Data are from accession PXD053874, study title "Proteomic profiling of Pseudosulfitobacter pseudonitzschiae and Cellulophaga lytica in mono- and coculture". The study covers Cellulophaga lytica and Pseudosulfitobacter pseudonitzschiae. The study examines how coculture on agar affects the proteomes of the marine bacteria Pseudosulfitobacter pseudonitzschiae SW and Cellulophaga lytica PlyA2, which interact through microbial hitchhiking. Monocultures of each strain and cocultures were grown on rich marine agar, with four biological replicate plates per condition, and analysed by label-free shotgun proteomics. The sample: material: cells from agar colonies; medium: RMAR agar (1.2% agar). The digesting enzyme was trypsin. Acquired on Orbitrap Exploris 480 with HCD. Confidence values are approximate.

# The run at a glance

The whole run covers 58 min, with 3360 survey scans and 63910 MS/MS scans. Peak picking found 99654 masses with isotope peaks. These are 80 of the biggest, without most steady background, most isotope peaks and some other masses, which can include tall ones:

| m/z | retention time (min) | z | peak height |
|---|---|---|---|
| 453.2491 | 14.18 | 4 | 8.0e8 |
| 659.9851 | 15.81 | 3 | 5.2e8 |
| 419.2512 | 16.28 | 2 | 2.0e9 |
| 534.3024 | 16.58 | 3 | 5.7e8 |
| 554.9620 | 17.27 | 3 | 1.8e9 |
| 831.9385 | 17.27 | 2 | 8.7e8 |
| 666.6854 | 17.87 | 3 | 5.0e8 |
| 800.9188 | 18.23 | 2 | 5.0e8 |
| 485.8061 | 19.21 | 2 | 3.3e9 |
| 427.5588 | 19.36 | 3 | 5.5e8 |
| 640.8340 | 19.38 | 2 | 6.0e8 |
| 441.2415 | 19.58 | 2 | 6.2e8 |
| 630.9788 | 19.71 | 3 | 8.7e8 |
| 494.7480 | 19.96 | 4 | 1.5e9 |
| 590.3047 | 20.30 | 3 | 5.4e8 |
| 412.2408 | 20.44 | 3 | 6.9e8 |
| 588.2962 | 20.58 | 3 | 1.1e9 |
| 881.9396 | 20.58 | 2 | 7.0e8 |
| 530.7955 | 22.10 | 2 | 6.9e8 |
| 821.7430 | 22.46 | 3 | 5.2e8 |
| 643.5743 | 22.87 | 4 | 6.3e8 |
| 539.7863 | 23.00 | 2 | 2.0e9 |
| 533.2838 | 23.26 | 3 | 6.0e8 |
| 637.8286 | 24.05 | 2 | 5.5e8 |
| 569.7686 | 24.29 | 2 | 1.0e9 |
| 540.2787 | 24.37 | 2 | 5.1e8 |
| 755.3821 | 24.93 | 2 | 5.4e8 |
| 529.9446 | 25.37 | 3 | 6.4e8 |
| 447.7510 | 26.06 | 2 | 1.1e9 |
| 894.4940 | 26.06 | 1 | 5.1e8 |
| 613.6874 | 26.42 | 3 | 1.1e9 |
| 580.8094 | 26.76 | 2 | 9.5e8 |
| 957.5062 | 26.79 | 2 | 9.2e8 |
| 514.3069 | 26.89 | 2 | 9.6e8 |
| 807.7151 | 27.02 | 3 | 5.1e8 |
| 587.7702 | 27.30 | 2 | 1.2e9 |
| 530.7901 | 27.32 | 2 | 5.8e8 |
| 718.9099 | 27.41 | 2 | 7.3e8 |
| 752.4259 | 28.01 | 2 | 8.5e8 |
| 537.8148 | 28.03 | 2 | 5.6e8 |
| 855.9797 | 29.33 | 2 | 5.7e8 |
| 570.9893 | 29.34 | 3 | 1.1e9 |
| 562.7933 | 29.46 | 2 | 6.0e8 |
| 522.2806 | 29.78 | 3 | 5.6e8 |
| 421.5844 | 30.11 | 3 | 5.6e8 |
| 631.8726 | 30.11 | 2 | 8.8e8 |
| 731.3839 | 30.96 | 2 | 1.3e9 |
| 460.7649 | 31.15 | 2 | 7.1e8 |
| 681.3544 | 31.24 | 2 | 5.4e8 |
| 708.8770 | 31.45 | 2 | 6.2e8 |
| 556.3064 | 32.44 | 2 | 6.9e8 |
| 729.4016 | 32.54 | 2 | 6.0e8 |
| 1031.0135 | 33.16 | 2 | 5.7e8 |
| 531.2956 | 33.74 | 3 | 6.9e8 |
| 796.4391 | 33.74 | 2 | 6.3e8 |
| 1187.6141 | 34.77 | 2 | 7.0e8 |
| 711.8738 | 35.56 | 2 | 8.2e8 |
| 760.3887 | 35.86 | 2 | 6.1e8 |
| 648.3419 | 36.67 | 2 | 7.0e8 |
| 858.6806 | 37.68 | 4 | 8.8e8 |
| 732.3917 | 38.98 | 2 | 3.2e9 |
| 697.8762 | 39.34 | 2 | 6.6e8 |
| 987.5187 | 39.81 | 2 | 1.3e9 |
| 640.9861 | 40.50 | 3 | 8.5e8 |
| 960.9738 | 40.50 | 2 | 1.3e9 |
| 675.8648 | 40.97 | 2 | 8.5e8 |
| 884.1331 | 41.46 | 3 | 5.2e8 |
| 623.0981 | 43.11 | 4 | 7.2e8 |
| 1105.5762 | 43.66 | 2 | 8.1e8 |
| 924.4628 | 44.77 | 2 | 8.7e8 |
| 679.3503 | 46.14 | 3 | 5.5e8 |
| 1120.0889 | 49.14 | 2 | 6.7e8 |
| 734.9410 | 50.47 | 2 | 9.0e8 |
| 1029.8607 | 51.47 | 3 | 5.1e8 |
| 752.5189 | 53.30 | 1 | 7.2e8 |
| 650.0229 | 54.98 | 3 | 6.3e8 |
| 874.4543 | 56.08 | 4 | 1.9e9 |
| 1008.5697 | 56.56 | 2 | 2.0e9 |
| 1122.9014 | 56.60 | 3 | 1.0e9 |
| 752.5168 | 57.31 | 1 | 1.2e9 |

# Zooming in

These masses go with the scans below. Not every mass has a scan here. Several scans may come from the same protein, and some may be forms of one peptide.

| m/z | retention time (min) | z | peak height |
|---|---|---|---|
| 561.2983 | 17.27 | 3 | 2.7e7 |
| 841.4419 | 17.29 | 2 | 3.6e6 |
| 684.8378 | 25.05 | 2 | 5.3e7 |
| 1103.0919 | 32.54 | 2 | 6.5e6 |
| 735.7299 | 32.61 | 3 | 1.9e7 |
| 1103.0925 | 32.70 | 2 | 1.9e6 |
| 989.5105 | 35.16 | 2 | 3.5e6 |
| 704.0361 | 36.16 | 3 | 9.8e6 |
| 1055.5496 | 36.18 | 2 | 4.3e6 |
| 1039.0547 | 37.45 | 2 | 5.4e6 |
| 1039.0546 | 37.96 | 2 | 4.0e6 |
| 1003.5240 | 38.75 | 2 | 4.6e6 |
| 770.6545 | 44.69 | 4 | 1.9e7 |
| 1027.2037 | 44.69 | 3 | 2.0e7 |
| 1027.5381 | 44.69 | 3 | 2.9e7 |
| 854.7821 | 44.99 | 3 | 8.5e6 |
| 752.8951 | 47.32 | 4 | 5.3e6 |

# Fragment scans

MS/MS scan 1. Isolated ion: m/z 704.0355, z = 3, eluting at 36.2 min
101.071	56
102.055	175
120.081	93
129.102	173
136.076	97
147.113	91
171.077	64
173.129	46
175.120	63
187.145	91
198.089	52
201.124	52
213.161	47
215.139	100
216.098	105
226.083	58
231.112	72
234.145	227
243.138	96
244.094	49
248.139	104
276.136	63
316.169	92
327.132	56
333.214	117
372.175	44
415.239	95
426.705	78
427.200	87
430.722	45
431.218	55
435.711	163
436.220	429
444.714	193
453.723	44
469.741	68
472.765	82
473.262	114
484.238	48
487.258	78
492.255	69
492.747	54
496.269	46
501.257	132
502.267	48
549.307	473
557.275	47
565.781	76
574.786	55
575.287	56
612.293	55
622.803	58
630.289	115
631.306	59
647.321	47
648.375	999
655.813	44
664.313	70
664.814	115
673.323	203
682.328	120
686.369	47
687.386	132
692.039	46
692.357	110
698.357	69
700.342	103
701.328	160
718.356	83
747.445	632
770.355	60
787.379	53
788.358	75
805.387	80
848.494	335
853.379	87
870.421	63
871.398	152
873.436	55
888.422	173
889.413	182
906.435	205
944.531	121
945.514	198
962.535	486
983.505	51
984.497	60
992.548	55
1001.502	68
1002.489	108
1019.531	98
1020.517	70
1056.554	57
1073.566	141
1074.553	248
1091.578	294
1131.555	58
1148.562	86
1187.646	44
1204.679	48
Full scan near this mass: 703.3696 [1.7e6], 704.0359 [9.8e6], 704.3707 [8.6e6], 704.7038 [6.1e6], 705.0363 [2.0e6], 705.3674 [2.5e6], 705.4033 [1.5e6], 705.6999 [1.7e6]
Possible peptides: {"QFNKEASTLENTVVLCVSK": "90%"}
Source protein: Thiol peroxidase (tpx, F0RDA7)
Peaks accounted for: y1 (147.11) | y2 (234.15) | y3 (333.21) | y4 (436.22) | y5 (549.31) | y6 (648.38) | y7 (747.45) | y8 (848.49) | y9 (962.54) | y10 (1091.58) | y11 (1204.68) | b2 (276.14) | b5 (647.32) | b6 (718.36) | b7 (805.39) | b8 (906.44) | b8(2+) (453.72) | b9 (1019.53) | b10 (1148.56) | b10(2+) (574.79) | b12(2+) (682.33) | y1-18 (129.10) | y9-18 (944.53) | y9-17 (945.51) | y9-18(2+) (472.77) | y9-17(2+) (473.26) | y10-18 (1073.57) | y10-17 (1074.55) | y11-17 (1187.65) | b5-17 (630.29) | b6-18 (700.34) | b6-17 (701.33) | b7-18 (787.38) | b7-17 (788.36) | b8-18 (888.42) | b8-17 (889.41) | b8-18(2+) (444.71) | b9-18 (1001.50) | b9-17 (1002.49) | b9-18(2+) (501.26) | b10-18(2+) (565.78) | b11-18(2+) (622.80) | b12-18(2+) (673.32) | a1 (101.07) | a2 (248.14) | precursor-17(3+) (698.36) | internal TV-28 (173.13) | internal TL-28 (187.15) | internal NT-18 (198.09) | internal TV (201.12) | internal VL (213.16) | internal TL (215.14) | internal NT (216.10) | internal EN-18 (226.08) | internal EN (244.09) | internal VLC (316.17) | internal VVLC (415.24) | internal STLE (431.22) | immonium E (102.06) | immonium F (120.08) | b10(2+) M+1 (575.29)

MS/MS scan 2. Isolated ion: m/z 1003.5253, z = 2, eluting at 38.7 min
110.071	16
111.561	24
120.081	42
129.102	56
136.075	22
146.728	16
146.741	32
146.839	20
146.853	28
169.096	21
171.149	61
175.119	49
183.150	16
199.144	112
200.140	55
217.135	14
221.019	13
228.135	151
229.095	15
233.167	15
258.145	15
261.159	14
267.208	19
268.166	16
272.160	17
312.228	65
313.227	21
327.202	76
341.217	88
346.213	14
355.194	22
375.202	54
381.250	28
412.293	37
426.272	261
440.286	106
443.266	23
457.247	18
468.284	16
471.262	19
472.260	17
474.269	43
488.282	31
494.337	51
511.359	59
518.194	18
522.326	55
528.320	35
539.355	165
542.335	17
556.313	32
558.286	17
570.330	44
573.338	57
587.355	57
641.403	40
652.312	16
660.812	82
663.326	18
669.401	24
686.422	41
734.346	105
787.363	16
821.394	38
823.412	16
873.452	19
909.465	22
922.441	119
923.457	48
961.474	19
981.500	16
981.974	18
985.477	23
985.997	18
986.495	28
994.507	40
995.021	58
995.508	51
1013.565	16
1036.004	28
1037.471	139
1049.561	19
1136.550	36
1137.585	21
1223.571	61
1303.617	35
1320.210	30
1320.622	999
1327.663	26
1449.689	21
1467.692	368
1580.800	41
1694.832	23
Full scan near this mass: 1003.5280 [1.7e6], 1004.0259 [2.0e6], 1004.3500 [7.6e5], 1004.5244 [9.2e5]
Possible peptides: {"VVLNIFPSVDTGTCAQSVR": "90%"}
Source protein: Thiol peroxidase (tpx, F0RDA7)
Peaks accounted for: y1 (175.12) | y6 (663.33) | y8 (821.39) | y9 (922.44) | y10 (1037.47) | y11 (1136.55) | y12 (1223.57) | y13 (1320.62) | y13(2+) (660.81) | y14 (1467.69) | y14(2+) (734.35) | y16 (1694.83) | b2 (199.14) | b3 (312.23) | b4 (426.27) | b5 (539.36) | b6 (686.42) | y4-18 (471.26) | y14-18 (1449.69) | b5-17 (522.33) | b6-17 (669.40) | a2 (171.15) | a5 (511.36) | precursor-18(2+) (994.51) | precursor-17(2+) (995.02) | internal LN-28 (200.14) | internal LN (228.14) | internal IF-28 (233.17) | internal IF (261.16) | internal VLN (327.20) | internal LNI (341.22) | internal NIF (375.20) | internal VLNI (440.29) | internal NIFP (472.26) | immonium F (120.08)

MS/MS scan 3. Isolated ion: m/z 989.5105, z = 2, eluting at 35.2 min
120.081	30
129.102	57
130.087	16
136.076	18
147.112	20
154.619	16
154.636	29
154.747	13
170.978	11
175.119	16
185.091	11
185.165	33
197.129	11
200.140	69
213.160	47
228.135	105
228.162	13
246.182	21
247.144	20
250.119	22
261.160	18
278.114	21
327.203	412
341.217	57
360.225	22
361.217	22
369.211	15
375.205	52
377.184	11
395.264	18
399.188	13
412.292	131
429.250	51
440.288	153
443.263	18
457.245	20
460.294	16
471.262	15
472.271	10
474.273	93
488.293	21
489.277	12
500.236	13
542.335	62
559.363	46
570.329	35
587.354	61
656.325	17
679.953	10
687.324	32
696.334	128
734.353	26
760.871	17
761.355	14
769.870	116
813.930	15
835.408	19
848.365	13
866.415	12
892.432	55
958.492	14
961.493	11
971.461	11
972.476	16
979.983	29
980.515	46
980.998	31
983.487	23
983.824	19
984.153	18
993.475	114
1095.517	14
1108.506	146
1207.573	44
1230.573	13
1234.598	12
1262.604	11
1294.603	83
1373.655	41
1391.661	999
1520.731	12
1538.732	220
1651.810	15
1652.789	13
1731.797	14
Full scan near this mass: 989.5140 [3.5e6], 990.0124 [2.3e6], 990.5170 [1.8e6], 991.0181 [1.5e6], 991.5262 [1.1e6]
Possible peptides: {"VLNIFPSVDTGTC[+71.0371]AQSVR": "90%"}
Source protein: Thiol peroxidase (tpx, F0RDA7)
Peaks accounted for: y1 (175.12) | y3 (361.22) | y4 (489.28) | y6 (734.35) | y7 (835.41) | y8 (892.43) | y9 (993.48) | y10 (1108.51) | y11 (1207.57) | y12 (1294.60) | y13 (1391.66) | y13(2+) (696.33) | y14 (1538.73) | y14(2+) (769.87) | y15 (1651.81) | b2 (213.16) | b3 (327.20) | b4 (440.29) | b5 (587.35) | y4-18 (471.26) | y13-18 (1373.66) | y13-18(2+) (687.32) | y14-18 (1520.73) | y14-18(2+) (760.87) | y14-17(2+) (761.36) | b5-17 (570.33) | a2 (185.17) | a4 (412.29) | a5 (559.36) | precursor-17(2+) (981.00) | internal PS (185.09) | internal LN-28 (200.14) | internal LN (228.14) | internal IF (261.16) | internal LNI (341.22) | internal NIF (375.21) | internal PSVD (399.19) | internal PSVDT (500.24) | immonium F (120.08)

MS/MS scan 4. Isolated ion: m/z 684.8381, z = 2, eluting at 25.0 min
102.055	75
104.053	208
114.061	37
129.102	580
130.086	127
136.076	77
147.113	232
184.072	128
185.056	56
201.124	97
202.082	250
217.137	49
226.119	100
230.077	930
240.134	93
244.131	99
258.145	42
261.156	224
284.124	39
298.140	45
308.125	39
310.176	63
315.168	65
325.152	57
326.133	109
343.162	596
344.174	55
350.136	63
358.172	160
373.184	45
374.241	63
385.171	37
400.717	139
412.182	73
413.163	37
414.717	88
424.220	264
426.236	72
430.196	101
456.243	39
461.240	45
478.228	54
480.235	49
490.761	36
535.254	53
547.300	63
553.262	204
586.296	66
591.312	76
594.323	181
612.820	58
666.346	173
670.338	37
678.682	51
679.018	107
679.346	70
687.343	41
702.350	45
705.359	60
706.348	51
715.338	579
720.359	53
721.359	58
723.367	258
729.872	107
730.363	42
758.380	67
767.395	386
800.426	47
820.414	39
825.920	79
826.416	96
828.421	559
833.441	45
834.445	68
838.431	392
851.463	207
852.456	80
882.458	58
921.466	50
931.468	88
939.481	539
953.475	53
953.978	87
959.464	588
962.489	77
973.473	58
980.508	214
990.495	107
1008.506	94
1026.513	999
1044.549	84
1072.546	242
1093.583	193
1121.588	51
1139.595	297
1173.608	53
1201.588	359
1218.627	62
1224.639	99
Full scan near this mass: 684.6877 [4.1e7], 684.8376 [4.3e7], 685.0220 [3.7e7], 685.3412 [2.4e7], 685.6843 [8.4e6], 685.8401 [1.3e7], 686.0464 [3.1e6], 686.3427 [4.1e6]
Possible peptides: {"NDLSTATLENYK": "99%"}
Source protein: Thiol peroxidase (tpx, F0RDA7)
Peaks accounted for: y1 (147.11) | y2 (310.18) | y3 (424.22) | y4 (553.26) | y5 (666.35) | y6 (767.40) | y7 (838.43) | y8 (939.48) | y9 (1026.51) | y10 (1139.60) | b2 (230.08) | b3 (343.16) | b4 (430.20) | y1-18 (129.10) | y1-17 (130.09) | y4-18 (535.25) | y7-18 (820.41) | y8-18 (921.47) | y8-18(2+) (461.24) | y9-18 (1008.51) | y10-18 (1121.59) | b3-18 (325.15) | b3-17 (326.13) | b4-18 (412.18) | b4-17 (413.16) | a2 (202.08) | a3 (315.17) | internal LS (201.12) | immonium E (102.06) | immonium Y (136.08)

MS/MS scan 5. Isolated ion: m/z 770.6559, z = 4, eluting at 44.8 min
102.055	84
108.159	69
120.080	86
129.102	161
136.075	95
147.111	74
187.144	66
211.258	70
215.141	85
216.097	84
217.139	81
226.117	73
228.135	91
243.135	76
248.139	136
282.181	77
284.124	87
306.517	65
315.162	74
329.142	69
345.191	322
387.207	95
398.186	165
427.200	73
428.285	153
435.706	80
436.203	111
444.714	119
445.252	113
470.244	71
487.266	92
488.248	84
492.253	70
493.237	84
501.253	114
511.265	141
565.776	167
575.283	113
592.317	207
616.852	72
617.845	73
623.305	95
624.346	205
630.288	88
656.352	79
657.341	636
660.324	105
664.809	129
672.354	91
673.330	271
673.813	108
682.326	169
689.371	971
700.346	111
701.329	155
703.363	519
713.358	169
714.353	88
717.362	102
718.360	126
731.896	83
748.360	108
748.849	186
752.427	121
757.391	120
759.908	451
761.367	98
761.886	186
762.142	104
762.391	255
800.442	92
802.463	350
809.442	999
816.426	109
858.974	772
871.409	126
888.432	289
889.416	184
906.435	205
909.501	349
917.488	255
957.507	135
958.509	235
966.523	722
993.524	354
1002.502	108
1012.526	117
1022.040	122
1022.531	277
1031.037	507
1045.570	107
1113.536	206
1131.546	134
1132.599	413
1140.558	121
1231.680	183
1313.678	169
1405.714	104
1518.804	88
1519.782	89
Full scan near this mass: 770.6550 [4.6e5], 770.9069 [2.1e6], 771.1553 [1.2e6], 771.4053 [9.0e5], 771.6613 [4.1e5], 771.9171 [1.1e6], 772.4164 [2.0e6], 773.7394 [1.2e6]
Compared with scan 1, the neutral mass is about 969.51 Da heavier. Shared peaks include that scan's b6, b8 and b12(2+). Moved by the same mass: scan 1's y4 to 1405.71 (y12 here), y5 to 1518.80 (y13 here).
Possible peptides: {"QFNKEASTLENTVVLC[+71.0371]VSKDLPFAQAR": "90%"}
Source protein: Thiol peroxidase (tpx, F0RDA7)
Peaks accounted for: y4 (445.25) | y5 (592.32) | y6 (689.37) | y6(2+) (345.19) | y7 (802.46) | y8 (917.49) | y9 (1045.57) | y10 (1132.60) | y11 (1231.68) | y12 (1405.71) | y12(2+) (703.36) | y13 (1518.80) | y13(2+) (759.91) | y14(2+) (809.44) | y15(2+) (858.97) | y16(2+) (909.50) | y17(2+) (966.52) | y18(2+) (1031.04) | b6 (718.36) | b8 (906.44) | b12(2+) (682.33) | y5-17 (575.28) | y6-17 (672.35) | y14-18(2+) (800.44) | y17-18(2+) (957.51) | y18-18(2+) (1022.04) | y18-17(2+) (1022.53) | b4-17 (501.25) | b5-17 (630.29) | b6-18 (700.35) | b6-17 (701.33) | b8-18 (888.43) | b8-17 (889.42) | b8-18(2+) (444.71) | b9-17 (1002.50) | b10-17 (1131.55) | b10-18(2+) (565.78) | b12-18(2+) (673.33) | b12-17(2+) (673.81) | a2 (248.14) | internal TL-28 (187.14) | internal TL (215.14) | internal NT (216.10) | internal LE (243.14) | internal VLC[+71.0371] (387.21) | immonium E (102.06) | immonium F (120.08)

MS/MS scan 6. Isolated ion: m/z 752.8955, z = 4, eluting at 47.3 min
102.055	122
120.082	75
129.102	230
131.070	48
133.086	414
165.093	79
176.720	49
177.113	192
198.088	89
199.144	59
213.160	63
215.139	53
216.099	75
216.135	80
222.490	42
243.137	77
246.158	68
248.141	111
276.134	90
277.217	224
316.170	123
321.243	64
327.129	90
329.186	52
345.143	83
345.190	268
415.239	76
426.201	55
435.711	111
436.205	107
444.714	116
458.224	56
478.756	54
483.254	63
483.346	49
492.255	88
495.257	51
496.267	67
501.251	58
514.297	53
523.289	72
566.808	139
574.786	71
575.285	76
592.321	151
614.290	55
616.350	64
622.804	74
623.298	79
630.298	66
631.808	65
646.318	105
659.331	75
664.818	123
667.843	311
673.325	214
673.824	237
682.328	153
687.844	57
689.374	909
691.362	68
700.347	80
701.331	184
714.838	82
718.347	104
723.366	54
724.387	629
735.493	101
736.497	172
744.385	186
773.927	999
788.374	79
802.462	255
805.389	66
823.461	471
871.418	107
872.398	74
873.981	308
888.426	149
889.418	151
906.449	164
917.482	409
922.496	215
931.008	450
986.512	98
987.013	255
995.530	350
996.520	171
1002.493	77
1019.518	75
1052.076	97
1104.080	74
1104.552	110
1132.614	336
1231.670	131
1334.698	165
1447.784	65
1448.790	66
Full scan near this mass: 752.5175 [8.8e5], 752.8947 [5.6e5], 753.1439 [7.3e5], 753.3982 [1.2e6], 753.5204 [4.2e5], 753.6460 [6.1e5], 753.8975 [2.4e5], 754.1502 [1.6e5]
Against scan 5, this peptide measures about 71.04 Da lighter. Shared peaks include that scan's b12(2+), y5, y6, y6(2+), y7, y8, y10 and y11. Shifted by that mass, divided by the ion's charge: scan 5's y12 to 1334.70, y12(2+) to 667.84, y13 to 1447.78, y13(2+) to 724.39, y14(2+) to 773.93.
Possible peptides: {"QFNKEASTLENTVVLCVSKDLPFAQAR": "90%"}
Source protein: Thiol peroxidase (tpx, F0RDA7)
Peaks accounted for: y2 (246.16) | y5 (592.32) | y6 (689.37) | y6(2+) (345.19) | y7 (802.46) | y8 (917.48) | y9(2+) (523.29) | y10 (1132.61) | y10(2+) (566.81) | y11 (1231.67) | y11(2+) (616.35) | y12 (1334.70) | y12(2+) (667.84) | y13 (1447.78) | y13(2+) (724.39) | y13(3+) (483.25) | y14(2+) (773.93) | y15(2+) (823.46) | y16(2+) (873.98) | y17(2+) (931.01) | y18(2+) (995.53) | y19(2+) (1052.08) | b2 (276.13) | b6 (718.35) | b7 (805.39) | b8 (906.45) | b9 (1019.52) | b10(2+) (574.79) | b11(2+) (631.81) | b12(2+) (682.33) | y5-17 (575.29) | y9-18(2+) (514.30) | y12-17(2+) (659.33) | y17-17(2+) (922.50) | y18-18(2+) (986.51) | y18-17(2+) (987.01) | b4-17 (501.25) | b5-17 (630.30) | b6-18 (700.35) | b6-17 (701.33) | b8-18 (888.43) | b8-17 (889.42) | b8-18(2+) (444.71) | b9-17 (1002.49) | b11-18(2+) (622.80) | b11-17(2+) (623.30) | b12-18(2+) (673.33) | b12-17(2+) (673.82) | a2 (248.14) | internal NT-18 (198.09) | internal VV (199.14) | internal VL (213.16) | internal TL (215.14) | internal NT (216.10) | internal SK (216.14) | internal LE (243.14) | internal VLC (316.17) | internal ENT-18 (327.13) | internal ENT (345.14) | internal VVLC (415.24) | internal TLEN (458.22) | immonium E (102.06) | immonium F (120.08) | y13 M+1 (1448.79)

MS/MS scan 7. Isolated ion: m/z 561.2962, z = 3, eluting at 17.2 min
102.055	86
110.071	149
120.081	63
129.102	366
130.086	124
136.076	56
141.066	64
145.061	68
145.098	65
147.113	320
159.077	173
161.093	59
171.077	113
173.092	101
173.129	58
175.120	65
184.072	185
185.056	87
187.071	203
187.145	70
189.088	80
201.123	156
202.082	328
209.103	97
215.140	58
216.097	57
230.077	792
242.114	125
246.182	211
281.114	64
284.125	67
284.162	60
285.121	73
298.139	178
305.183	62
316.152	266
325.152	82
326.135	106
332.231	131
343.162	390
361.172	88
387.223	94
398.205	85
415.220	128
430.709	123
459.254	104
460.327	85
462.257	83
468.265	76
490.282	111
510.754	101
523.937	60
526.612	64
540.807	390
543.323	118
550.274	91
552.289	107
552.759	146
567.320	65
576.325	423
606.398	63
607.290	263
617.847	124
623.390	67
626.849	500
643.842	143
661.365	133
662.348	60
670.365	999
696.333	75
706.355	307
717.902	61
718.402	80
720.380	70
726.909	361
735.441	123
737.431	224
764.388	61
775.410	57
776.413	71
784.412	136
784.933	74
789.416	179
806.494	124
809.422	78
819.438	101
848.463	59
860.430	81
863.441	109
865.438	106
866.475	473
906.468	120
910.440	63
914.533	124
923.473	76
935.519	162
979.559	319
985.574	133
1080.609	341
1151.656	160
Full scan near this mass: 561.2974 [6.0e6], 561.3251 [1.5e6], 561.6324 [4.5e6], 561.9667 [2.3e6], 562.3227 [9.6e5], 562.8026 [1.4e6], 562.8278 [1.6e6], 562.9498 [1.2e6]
Relative to scan 4, this peptide measures about 313.21 Da heavier. The peaks in common include that scan's b2, b3 and y1. Shifted by that mass: scan 4's y2 to 623.39 (y5 here), y3 to 737.43 (y6 here), y4 to 866.48 (y7 here), y5 to 979.56 (y8 here), y6 to 1080.61 (y9 here).
Possible peptides: {"NDLSTATLENYKGKK": "99%"}
Source protein: Thiol peroxidase (tpx, F0RDA7)
Peaks accounted for: y1 (147.11) | y3 (332.23) | y4 (460.33) | y5 (623.39) | y6 (737.43) | y7 (866.48) | y8 (979.56) | y8(2+) (490.28) | y9 (1080.61) | y9(2+) (540.81) | y10(2+) (576.33) | y11(2+) (626.85) | y12(2+) (670.37) | y13(2+) (726.91) | b2 (230.08) | b3 (343.16) | y1-18 (129.10) | y1-17 (130.09) | y7-18 (848.46) | y10-18(2+) (567.32) | y11-18(2+) (617.85) | y12-18(2+) (661.37) | y13-18(2+) (717.90) | y14-18(2+) (775.41) | b3-18 (325.15) | b3-17 (326.14) | a2 (202.08) | internal TA-28 (145.10) | internal ST-28 (161.09) | internal ST-18 (171.08) | internal TA (173.09) | internal LS-28 (173.13) | internal TL-28 (187.15) | internal ST (189.09) | internal LS (201.12) | internal TL (215.14) | internal DLS-18 (298.14) | internal DLS (316.15) | internal STAT (361.17) | internal TATL (387.22) | internal ATLE (415.22) | immonium E (102.06) | immonium Y (136.08) | y13-18(2+) M+1 (718.40)

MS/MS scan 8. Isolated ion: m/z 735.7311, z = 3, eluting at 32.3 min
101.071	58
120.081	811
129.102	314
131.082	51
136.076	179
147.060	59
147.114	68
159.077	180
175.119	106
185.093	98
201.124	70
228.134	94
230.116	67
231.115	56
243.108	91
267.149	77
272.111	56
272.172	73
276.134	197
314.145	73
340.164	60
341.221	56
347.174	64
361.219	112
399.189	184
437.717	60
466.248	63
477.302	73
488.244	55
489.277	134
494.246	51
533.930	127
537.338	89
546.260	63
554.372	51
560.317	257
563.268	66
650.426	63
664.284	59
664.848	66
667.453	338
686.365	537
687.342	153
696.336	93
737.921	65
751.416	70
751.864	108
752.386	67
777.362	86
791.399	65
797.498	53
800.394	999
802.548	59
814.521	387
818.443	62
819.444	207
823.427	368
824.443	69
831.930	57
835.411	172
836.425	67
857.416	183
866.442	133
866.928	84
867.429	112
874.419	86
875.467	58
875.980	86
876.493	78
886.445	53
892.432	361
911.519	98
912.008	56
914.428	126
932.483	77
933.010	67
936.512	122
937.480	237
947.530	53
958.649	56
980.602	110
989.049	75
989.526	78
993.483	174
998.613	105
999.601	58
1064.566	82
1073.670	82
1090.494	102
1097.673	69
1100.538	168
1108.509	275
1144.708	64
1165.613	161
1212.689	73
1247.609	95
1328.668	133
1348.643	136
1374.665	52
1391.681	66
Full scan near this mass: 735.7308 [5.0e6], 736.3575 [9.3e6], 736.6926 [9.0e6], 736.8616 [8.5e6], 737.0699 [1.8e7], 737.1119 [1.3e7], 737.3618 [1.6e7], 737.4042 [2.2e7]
Relative to scan 3, this peptide measures about 227.17 Da heavier. The peaks in common include that scan's y3, y4, y7, y8, y9, y10, y13 and y13(2+). Shifted by that mass: that scan's b3 to 554.37 (b5 here), b4 to 667.45 (b6 here), b5 to 814.52 (b7 here).
Possible peptides: {"KVVLNIFPSVDTGTC[+71.0371]AQSVR": "90%"}
Source protein: Thiol peroxidase (tpx, F0RDA7)
Peaks accounted for: y1 (175.12) | y3 (361.22) | y4 (489.28) | y5 (560.32) | y7 (835.41) | y8 (892.43) | y9 (993.48) | y10 (1108.51) | y13 (1391.68) | y13(2+) (696.34) | y18(2+) (989.53) | b5 (554.37) | b6 (667.45) | b7 (814.52) | b9 (998.61) | b10 (1097.67) | b11 (1212.69) | b15(2+) (823.43) | y8-18 (874.42) | y8-18(2+) (437.72) | y9-18(2+) (488.24) | y10-18 (1090.49) | b5-17 (537.34) | b6-17 (650.43) | b7-17 (797.50) | b9-18 (980.60) | internal LNI (341.22) | internal PSVD (399.19) | immonium Q (101.07) | immonium F (120.08)
Probably co-isolated: TGANEAAEITFYADTNFGGKK, charge 3, m/z 735.69; its peaks: y1 (147.11) | b2 (159.08) | b3 (230.12) | y7 (751.42) | y8 (866.44) | y9 (937.48) | y10 (1100.54) | y11 (1247.61)

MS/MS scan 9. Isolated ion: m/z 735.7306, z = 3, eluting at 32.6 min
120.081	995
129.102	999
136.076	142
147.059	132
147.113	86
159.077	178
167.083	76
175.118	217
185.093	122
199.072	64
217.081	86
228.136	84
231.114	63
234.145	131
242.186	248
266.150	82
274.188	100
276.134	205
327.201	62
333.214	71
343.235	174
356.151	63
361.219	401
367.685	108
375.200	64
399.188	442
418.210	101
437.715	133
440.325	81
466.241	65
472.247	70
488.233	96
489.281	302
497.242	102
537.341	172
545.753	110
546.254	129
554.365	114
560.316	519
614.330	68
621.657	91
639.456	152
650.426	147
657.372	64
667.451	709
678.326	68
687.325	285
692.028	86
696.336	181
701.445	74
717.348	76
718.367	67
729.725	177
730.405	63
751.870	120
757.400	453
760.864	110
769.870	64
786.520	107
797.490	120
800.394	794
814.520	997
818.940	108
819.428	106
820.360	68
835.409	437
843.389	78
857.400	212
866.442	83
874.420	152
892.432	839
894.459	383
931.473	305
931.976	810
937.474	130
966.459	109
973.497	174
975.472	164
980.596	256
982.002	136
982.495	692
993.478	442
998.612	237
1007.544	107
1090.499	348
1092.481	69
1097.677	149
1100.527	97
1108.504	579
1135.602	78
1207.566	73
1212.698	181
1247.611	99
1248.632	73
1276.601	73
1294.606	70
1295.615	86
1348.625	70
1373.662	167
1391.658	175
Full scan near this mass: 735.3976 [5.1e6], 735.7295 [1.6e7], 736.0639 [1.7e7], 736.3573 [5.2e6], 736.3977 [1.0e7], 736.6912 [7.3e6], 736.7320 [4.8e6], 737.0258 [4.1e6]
The same precursor as scan 8 and at about the same time. Recurring here: that scan's y4, y5, y7, y8, y9, y10, y13 and y13(2+).
Possible peptides: {"KVVLNIFPSVDTGTC[+71.0371]AQSVR": "90%"}
Source protein: Thiol peroxidase (tpx, F0RDA7)
Peaks accounted for: y1 (175.12) | y2 (274.19) | y3 (361.22) | y4 (489.28) | y5 (560.32) | y6(2+) (367.69) | y7 (835.41) | y7(2+) (418.21) | y8 (892.43) | y9 (993.48) | y9(2+) (497.24) | y10 (1108.50) | y11 (1207.57) | y12 (1294.61) | y13 (1391.66) | y13(2+) (696.34) | y14(2+) (769.87) | b4 (440.33) | b5 (554.37) | b6 (667.45) | b7 (814.52) | b9 (998.61) | b10 (1097.68) | b11 (1212.70) | b12(2+) (657.37) | y4-17 (472.25) | y6-17 (717.35) | y8-18 (874.42) | y8-18(2+) (437.72) | y9-18 (975.47) | y9-18(2+) (488.23) | y10-18 (1090.50) | y10-18(2+) (545.75) | y12-18 (1276.60) | y13-18 (1373.66) | y13-18(2+) (687.33) | y14-18(2+) (760.86) | y17-17(2+) (931.47) | b5-17 (537.34) | b6-17 (650.43) | b7-17 (797.49) | b9-18 (980.60) | a6 (639.46) | a7 (786.52) | precursor-18(3+) (729.73) | internal PS-18 (167.08) | internal PS (185.09) | internal DT-18 (199.07) | internal DT (217.08) | internal LN (228.14) | internal VLN (327.20) | internal NIF (375.20) | internal PSVD (399.19) | immonium F (120.08) | y10-18(2+) M+1 (546.25) | y12 M+1 (1295.62)
Probably co-isolated: TGANEAAEITFYADTNFGGKK, charge 3, m/z 735.69; its peaks: y1 (147.11) | b2 (159.08) | b9 (857.40) | y8 (866.44) | y9 (937.47) | y11 (1247.61)

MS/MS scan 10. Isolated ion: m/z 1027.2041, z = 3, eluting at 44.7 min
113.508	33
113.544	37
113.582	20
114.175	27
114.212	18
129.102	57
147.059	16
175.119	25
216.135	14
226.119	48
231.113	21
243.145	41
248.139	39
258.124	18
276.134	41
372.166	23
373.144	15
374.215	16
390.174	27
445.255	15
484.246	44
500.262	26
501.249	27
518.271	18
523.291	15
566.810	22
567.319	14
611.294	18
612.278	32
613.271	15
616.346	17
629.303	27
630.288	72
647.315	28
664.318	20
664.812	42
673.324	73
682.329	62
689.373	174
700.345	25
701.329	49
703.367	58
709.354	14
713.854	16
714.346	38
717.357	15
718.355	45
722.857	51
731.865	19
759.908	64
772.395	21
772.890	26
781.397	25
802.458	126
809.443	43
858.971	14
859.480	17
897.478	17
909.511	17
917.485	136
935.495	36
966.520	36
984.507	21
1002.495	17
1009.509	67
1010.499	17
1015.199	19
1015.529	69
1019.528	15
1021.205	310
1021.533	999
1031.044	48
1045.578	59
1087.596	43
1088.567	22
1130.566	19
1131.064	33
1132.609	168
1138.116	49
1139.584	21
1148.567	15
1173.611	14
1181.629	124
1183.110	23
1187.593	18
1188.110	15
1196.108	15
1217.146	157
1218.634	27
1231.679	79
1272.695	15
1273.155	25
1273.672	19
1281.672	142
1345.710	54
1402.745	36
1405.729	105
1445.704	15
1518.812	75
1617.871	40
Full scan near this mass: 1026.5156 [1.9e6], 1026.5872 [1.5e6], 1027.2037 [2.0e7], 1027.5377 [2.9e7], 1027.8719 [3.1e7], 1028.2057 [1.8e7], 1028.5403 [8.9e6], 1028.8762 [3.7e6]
The same neutral mass as scan 5, in a different charge state and at about the same time. The peaks in common include that scan's y12(2+), y13, y13(2+), y14(2+), y15(2+), y16(2+), y17(2+) and y18(2+).
Possible peptides: {"QFNKEASTLENTVVLC[+71.0371]VSKDLPFAQAR": "90%"}
Source protein: Thiol peroxidase (tpx, F0RDA7)
Peaks accounted for: y1 (175.12) | y3 (374.22) | y4 (445.26) | y6 (689.37) | y7 (802.46) | y8 (917.49) | y9 (1045.58) | y9(2+) (523.29) | y10 (1132.61) | y10(2+) (566.81) | y11 (1231.68) | y11(2+) (616.35) | y12 (1405.73) | y12(2+) (703.37) | y13 (1518.81) | y13(2+) (759.91) | y14 (1617.87) | y14(2+) (809.44) | y15(2+) (858.97) | y16(2+) (909.51) | y17(2+) (966.52) | y18(2+) (1031.04) | y19(2+) (1087.60) | y20(2+) (1138.12) | y21(2+) (1181.63) | y22(2+) (1217.15) | y23(2+) (1281.67) | y24(2+) (1345.71) | y24(3+) (897.48) | y25(2+) (1402.75) | y25(3+) (935.50) | b2 (276.13) | b3 (390.17) | b4 (518.27) | b5 (647.32) | b6 (718.36) | b9 (1019.53) | b10 (1148.57) | b12(2+) (682.33) | b13(2+) (731.87) | b14(2+) (781.40) | b20(2+) (1139.58) | b21(2+) (1196.11) | y23-17(2+) (1273.16) | b2-18 (258.12) | b3-18 (372.17) | b4-18 (500.26) | b4-17 (501.25) | b5-18 (629.30) | b5-17 (630.29) | b6-18 (700.35) | b6-17 (701.33) | b9-17 (1002.50) | b10-18 (1130.57) | b12-18(2+) (673.32) | b13-17 (1445.70) | b13-18(2+) (722.86) | b14-18(2+) (772.40) | b14-17(2+) (772.89) | b18-17(2+) (1009.51) | b20-17(2+) (1131.06) | b21-17(2+) (1187.59) | a2 (248.14) | precursor-18(3+) (1021.21) | precursor-17(3+) (1021.53) | internal SK (216.14) | internal NK (243.15) | y15(2+) M+1 (859.48)

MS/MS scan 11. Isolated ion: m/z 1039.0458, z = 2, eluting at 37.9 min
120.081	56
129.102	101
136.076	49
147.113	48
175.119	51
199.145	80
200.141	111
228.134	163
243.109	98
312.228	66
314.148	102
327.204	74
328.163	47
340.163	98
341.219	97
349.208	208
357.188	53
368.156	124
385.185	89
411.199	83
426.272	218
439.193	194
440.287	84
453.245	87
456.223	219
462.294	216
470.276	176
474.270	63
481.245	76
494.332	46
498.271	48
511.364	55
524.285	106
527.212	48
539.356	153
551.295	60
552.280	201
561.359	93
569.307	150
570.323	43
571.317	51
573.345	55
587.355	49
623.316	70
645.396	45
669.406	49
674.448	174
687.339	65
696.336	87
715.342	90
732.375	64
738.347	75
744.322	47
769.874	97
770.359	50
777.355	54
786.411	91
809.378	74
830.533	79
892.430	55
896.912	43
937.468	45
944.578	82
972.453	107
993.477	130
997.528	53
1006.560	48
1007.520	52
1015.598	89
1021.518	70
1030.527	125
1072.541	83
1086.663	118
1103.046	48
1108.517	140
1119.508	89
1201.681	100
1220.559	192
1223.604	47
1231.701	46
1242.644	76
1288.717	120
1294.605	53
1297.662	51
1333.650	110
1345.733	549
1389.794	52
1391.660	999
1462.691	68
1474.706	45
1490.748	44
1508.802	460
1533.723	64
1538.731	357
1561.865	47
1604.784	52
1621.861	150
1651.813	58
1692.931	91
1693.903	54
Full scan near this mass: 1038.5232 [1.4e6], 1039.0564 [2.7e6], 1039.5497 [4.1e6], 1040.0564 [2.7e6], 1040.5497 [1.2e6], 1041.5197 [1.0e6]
Compared with scan 2, the neutral mass is about 71.04 Da heavier. The peaks in common include that scan's b2, b3, b4, b5 and y1. Moved by the same mass: that scan's y8 to 892.43, y9 to 993.48, y10 to 1108.52, y12 to 1294.61, y13 to 1391.66.
Possible peptides: {"VVLNIFPSVDTGTC[+71.0371]AQSVR": "90%"}
Source protein: Thiol peroxidase (tpx, F0RDA7)
Peaks accounted for: y1 (175.12) | y8 (892.43) | y9 (993.48) | y10 (1108.52) | y12 (1294.61) | y13 (1391.66) | y13(2+) (696.34) | y14 (1538.73) | y14(2+) (769.87) | y15 (1651.81) | b2 (199.15) | b3 (312.23) | b4 (426.27) | b5 (539.36) | a5 (511.36) | precursor-17(2+) (1030.53) | internal VLN (327.20) | internal LNI (341.22) | internal VLNI (440.29) | immonium F (120.08)

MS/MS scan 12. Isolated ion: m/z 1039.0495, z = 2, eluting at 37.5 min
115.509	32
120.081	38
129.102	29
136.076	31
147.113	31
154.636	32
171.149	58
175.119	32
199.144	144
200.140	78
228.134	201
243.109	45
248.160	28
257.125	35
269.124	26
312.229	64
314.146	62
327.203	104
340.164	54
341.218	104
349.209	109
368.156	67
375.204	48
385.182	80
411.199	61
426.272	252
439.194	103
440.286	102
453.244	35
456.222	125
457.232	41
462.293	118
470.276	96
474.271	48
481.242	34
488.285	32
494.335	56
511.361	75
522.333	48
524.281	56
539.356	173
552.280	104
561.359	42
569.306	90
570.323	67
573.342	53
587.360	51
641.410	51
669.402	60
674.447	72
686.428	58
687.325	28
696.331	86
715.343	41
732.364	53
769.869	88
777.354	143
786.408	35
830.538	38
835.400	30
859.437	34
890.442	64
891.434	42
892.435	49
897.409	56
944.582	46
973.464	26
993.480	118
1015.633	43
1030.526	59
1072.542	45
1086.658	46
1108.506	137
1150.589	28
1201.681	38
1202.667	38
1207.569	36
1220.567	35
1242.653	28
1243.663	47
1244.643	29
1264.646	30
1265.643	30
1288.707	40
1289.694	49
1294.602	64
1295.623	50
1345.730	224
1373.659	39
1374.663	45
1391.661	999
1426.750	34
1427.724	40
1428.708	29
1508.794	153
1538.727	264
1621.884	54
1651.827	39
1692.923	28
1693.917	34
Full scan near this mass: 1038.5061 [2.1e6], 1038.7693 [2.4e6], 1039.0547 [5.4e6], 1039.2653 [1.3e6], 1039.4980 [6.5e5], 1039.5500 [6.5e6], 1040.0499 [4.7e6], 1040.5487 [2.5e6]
The same precursor as scan 11 and at about the same time. The peaks in common include that scan's y9, y10, y12, y13, y13(2+), y14, y14(2+) and y15.
Possible peptides: {"VVLNIFPSVDTGTC[+71.0371]AQSVR": "90%"}
Source protein: Thiol peroxidase (tpx, F0RDA7)
Peaks accounted for: y1 (175.12) | y8 (892.44) | y9 (993.48) | y10 (1108.51) | y11 (1207.57) | y12 (1294.60) | y13 (1391.66) | y13(2+) (696.33) | y14 (1538.73) | y14(2+) (769.87) | y15 (1651.83) | b2 (199.14) | b3 (312.23) | b4 (426.27) | b5 (539.36) | b6 (686.43) | y13-18 (1373.66) | y13-18(2+) (687.33) | b5-17 (522.33) | b6-17 (669.40) | a2 (171.15) | a5 (511.36) | precursor-17(2+) (1030.53) | internal LN-28 (200.14) | internal LN (228.13) | internal VLN (327.20) | internal LNI (341.22) | internal NIF (375.20) | internal VLNI (440.29) | internal LNIF (488.29) | immonium F (120.08) | y13-18 M+1 (1374.66)

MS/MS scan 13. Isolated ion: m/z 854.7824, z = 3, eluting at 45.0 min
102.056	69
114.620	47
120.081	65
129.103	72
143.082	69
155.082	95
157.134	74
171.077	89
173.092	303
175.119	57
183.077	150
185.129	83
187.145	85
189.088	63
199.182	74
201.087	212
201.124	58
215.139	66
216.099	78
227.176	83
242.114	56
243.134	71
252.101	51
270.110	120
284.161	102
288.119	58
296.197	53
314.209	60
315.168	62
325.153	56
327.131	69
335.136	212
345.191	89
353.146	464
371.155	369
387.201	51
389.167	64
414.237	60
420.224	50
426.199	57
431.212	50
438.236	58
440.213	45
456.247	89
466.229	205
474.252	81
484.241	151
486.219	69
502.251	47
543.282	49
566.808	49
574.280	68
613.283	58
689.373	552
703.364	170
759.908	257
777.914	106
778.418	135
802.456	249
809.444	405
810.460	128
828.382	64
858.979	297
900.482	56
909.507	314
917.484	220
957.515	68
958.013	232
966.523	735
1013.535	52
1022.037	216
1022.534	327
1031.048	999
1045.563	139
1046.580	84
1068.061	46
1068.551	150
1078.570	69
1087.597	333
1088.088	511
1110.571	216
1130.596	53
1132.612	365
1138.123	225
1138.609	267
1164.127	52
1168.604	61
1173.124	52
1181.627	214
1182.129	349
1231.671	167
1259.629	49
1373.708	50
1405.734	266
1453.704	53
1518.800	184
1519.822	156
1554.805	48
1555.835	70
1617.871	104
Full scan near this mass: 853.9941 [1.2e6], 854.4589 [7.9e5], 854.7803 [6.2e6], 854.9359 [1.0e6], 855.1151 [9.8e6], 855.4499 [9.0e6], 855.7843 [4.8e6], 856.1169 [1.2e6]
Relative to scan 10, the neutral mass is about 517.27 Da lighter. The peaks in common include scan 10's y14(2+), y15(2+), y16(2+), y17(2+), y18(2+), y19(2+), y20(2+) and y21(2+). Shifted by that mass: scan 10's b6 to 201.09 (b2 here), b9 to 502.25 (b5 here).
Possible peptides: {"EASTLENTVVLC[+71.0371]VSKDLPFAQAR": "90%"}
Source protein: Thiol peroxidase (tpx, F0RDA7)
Peaks accounted for: y1 (175.12) | y6 (689.37) | y6(2+) (345.19) | y7 (802.46) | y8 (917.48) | y10 (1132.61) | y10(2+) (566.81) | y11 (1231.67) | y12 (1405.73) | y12(2+) (703.36) | y13 (1518.80) | y13(2+) (759.91) | y14 (1617.87) | y14(2+) (809.44) | y15(2+) (858.98) | y16(2+) (909.51) | y17(2+) (966.52) | y18(2+) (1031.05) | y19(2+) (1087.60) | y20(2+) (1138.12) | y21(2+) (1181.63) | b2 (201.09) | b3 (288.12) | b4 (389.17) | b5 (502.25) | y17-18(2+) (957.52) | y17-17(2+) (958.01) | y18-18(2+) (1022.04) | y18-17(2+) (1022.53) | y19-18(2+) (1078.57) | y21-17(2+) (1173.12) | b2-18 (183.08) | b3-18 (270.11) | b4-18 (371.16) | b5-18 (484.24) | b6-18 (613.28) | b8-18 (828.38) | a1 (102.06) | a2 (173.09) | internal ST-18 (171.08) | internal TL-28 (187.15) | internal ST (189.09) | internal TV (201.12) | internal TL (215.14) | internal NT (216.10) | internal LE (243.13) | internal NTV (315.17) | internal NTVV (414.24) | internal STLE (431.21) | immonium F (120.08) | y21(2+) M+1 (1182.13)

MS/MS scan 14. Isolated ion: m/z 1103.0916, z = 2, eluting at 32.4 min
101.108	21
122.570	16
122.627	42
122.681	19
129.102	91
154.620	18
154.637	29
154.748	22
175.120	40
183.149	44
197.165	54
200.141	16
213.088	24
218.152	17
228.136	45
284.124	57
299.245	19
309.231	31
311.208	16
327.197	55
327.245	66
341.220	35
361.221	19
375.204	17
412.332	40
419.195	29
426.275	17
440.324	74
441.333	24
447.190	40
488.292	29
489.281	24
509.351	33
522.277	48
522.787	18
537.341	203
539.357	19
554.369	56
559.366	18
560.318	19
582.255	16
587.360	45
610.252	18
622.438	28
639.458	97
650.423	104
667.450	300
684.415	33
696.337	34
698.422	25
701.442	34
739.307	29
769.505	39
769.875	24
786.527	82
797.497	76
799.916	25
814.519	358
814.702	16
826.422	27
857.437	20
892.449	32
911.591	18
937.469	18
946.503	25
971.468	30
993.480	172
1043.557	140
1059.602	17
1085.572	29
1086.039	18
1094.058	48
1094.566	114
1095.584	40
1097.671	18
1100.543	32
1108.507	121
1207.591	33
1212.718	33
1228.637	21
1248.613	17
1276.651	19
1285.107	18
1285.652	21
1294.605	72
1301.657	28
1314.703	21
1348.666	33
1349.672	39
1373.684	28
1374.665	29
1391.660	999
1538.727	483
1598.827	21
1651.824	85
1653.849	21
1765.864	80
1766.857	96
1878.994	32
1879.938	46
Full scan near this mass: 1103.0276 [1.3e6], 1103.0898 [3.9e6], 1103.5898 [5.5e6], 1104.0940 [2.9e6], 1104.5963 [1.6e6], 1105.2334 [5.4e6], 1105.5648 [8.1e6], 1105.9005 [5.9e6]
Same neutral mass as scan 9, in a different charge state and at about the same time. Shared peaks include scan 9's y8, y9, y10, y11, y12, y13, y13(2+) and y14(2+).
Possible peptides: {"KVVLNIFPSVDTGTC[+71.0371]AQSVR": "90%"}
Source protein: Thiol peroxidase (tpx, F0RDA7)
Peaks accounted for: y1 (175.12) | y3 (361.22) | y4 (489.28) | y5 (560.32) | y8 (892.45) | y9 (993.48) | y10 (1108.51) | y11 (1207.59) | y12 (1294.61) | y13 (1391.66) | y13(2+) (696.34) | y14 (1538.73) | y14(2+) (769.88) | y15 (1651.82) | y15(2+) (826.42) | y16 (1765.86) | b3 (327.25) | b4 (440.32) | b5 (554.37) | b6 (667.45) | b7 (814.52) | b8 (911.59) | b10 (1097.67) | b11 (1212.72) | y13-17 (1374.67) | b3-18 (309.23) | b5-17 (537.34) | b6-17 (650.42) | b7-17 (797.50) | a1 (101.11) | a3 (299.25) | a4 (412.33) | a6 (639.46) | a7 (786.53) | precursor-17(2+) (1094.57) | internal LN-28 (200.14) | internal LN (228.14) | internal LNI (341.22) | internal NIF (375.20) | internal VVLN (426.28) | internal LNIF (488.29) | y16 M+1 (1766.86)

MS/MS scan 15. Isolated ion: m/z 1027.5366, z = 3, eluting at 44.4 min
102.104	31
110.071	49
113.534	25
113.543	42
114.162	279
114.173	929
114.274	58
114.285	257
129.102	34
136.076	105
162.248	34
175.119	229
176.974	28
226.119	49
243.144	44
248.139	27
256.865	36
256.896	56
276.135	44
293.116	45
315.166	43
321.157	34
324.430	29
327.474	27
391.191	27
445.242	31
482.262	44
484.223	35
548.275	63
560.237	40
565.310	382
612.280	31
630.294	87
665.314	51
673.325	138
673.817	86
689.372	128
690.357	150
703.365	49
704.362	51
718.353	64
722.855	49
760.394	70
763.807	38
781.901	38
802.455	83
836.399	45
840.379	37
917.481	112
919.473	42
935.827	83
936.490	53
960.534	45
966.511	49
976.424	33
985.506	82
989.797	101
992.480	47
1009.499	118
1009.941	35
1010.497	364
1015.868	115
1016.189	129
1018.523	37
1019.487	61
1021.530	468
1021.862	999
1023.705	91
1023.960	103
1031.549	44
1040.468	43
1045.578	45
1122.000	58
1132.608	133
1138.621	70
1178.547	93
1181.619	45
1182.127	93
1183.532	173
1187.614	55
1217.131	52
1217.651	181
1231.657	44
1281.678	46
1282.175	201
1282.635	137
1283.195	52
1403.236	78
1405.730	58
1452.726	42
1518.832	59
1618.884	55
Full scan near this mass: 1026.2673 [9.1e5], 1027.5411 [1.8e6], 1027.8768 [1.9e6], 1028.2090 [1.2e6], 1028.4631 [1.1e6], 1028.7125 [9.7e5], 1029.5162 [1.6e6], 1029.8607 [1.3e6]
Against scan 5, this peptide measures about 0.99 Da heavier. Shared peaks include scan 5's y7, y8, y9, y10, y11, y12, y12(2+) and y13. Shifted by that mass, divided by the ion's charge: that scan's y18(2+) to 1031.55.
Possible peptides: {"QFNKEASTLEN[+0.9840]TVVLC[+71.0371]VSKDLPFAQAR": "65%", "QFNKEASTLENTVVLC[+71.0371]VSKDLPFAQAR selected as M+1": "10%"}
Source protein: Thiol peroxidase (tpx, F0RDA7), if the peptide is right
Fragments explained for the first candidate: y1 (175.12) | y6 (689.37) | y7 (802.46) | y8 (917.48) | y9 (1045.58) | y10 (1132.61) | y11 (1231.66) | y12 (1405.73) | y12(2+) (703.37) | y13 (1518.83) | y18(2+) (1031.55) | y20(2+) (1138.62) | y21(2+) (1182.13) | y22(2+) (1217.65) | y23(2+) (1282.18) | y25(2+) (1403.24) | y25(3+) (935.83) | b2 (276.14) | b6 (718.35) | b14(2+) (781.90) | b18(2+) (1018.52) | b5-17 (630.29) | b12-18(2+) (673.82) | b18-18(2+) (1009.50) | b21-18(2+) (1187.61) | a2 (248.14) | a6 (690.36) | precursor-18(3+) (1021.53) | precursor-17(3+) (1021.86)

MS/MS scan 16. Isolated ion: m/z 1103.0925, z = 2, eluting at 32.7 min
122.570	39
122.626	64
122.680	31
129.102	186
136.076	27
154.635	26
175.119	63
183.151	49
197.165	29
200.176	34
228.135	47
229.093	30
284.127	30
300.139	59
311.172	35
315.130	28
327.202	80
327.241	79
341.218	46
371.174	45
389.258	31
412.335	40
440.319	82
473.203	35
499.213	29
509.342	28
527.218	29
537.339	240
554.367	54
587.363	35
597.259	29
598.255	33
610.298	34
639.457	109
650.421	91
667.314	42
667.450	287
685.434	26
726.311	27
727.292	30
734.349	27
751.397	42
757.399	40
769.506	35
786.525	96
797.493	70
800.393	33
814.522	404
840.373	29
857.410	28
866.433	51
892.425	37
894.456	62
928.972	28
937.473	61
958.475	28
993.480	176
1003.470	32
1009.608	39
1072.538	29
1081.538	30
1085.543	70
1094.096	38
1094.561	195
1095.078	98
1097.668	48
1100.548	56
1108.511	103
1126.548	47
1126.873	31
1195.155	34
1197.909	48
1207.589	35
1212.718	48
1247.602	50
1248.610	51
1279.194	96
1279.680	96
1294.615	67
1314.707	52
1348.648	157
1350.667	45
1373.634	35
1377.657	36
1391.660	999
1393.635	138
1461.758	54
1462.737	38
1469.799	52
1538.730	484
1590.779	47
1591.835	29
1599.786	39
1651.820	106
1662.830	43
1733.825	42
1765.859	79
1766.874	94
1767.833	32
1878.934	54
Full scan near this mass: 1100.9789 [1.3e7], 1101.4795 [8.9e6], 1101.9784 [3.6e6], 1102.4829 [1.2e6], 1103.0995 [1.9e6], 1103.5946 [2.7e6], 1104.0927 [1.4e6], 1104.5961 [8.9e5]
The same neutral mass as scan 9, at another charge and at about the same time. Recurring here: that scan's b11, y1, y8, y9, y10, y11, y12 and y13.
Possible peptides: {"KVVLNIFPSVDTGTC[+71.0371]AQSVR": "90%"}
Source protein: Thiol peroxidase (tpx, F0RDA7)
Peaks accounted for: y1 (175.12) | y6 (734.35) | y8 (892.43) | y9 (993.48) | y10 (1108.51) | y11 (1207.59) | y12 (1294.62) | y13 (1391.66) | y14 (1538.73) | y15 (1651.82) | y16 (1765.86) | y17 (1878.93) | b3 (327.24) | b4 (440.32) | b5 (554.37) | b6 (667.45) | b7 (814.52) | b10 (1097.67) | b11 (1212.72) | y13-18 (1373.63) | b5-17 (537.34) | b6-17 (650.42) | b7-17 (797.49) | a2 (200.18) | a6 (639.46) | a7 (786.53) | precursor-18(2+) (1094.10) | precursor-17(2+) (1094.56) | internal LN (228.14) | internal VLN (327.20) | internal LNI (341.22) | y16 M+1 (1766.87)

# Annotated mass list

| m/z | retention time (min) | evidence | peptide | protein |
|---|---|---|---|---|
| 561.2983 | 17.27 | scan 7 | NDLSTATLENYKGKK | tpx |
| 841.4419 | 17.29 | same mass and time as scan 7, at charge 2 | NDLSTATLENYKGKK | tpx |
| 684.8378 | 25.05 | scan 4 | NDLSTATLENYK | tpx |
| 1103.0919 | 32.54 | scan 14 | KVVLNIFPSVDTGTC[+71.0371]AQSVR | tpx |
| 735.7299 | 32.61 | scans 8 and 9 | KVVLNIFPSVDTGTC[+71.0371]AQSVR | tpx |
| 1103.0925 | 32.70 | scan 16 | KVVLNIFPSVDTGTC[+71.0371]AQSVR | tpx |
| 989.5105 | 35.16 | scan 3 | VLNIFPSVDTGTC[+71.0371]AQSVR | tpx |
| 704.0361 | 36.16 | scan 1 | QFNKEASTLENTVVLCVSK | tpx |
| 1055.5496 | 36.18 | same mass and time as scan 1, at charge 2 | QFNKEASTLENTVVLCVSK | tpx |
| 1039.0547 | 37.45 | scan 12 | VVLNIFPSVDTGTC[+71.0371]AQSVR | tpx |
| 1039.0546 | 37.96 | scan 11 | VVLNIFPSVDTGTC[+71.0371]AQSVR | tpx |
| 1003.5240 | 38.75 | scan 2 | VVLNIFPSVDTGTCAQSVR | tpx |
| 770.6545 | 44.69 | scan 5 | QFNKEASTLENTVVLC[+71.0371]VSKDLPFAQAR | tpx |
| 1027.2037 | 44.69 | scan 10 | QFNKEASTLENTVVLC[+71.0371]VSKDLPFAQAR | tpx |
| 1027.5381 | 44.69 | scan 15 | QFNKEASTLEN[+0.9840]TVVLC[+71.0371]VSKDLPFAQAR (uncertain) | tpx, if the peptide is right |
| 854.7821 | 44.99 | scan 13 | EASTLENTVVLC[+71.0371]VSKDLPFAQAR | tpx |
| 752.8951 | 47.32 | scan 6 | QFNKEASTLENTVVLCVSKDLPFAQAR | tpx |

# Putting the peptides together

- Scans 1, 2, 3, 4, 5, 6, 7, 8, 9, 10, 11, 12, 13, 14 and 16: 8 peptides of Thiol peroxidase (tpx, F0RDA7). These scans cover residues 32-92 of its 165 residues. Scan 15 may belong here too.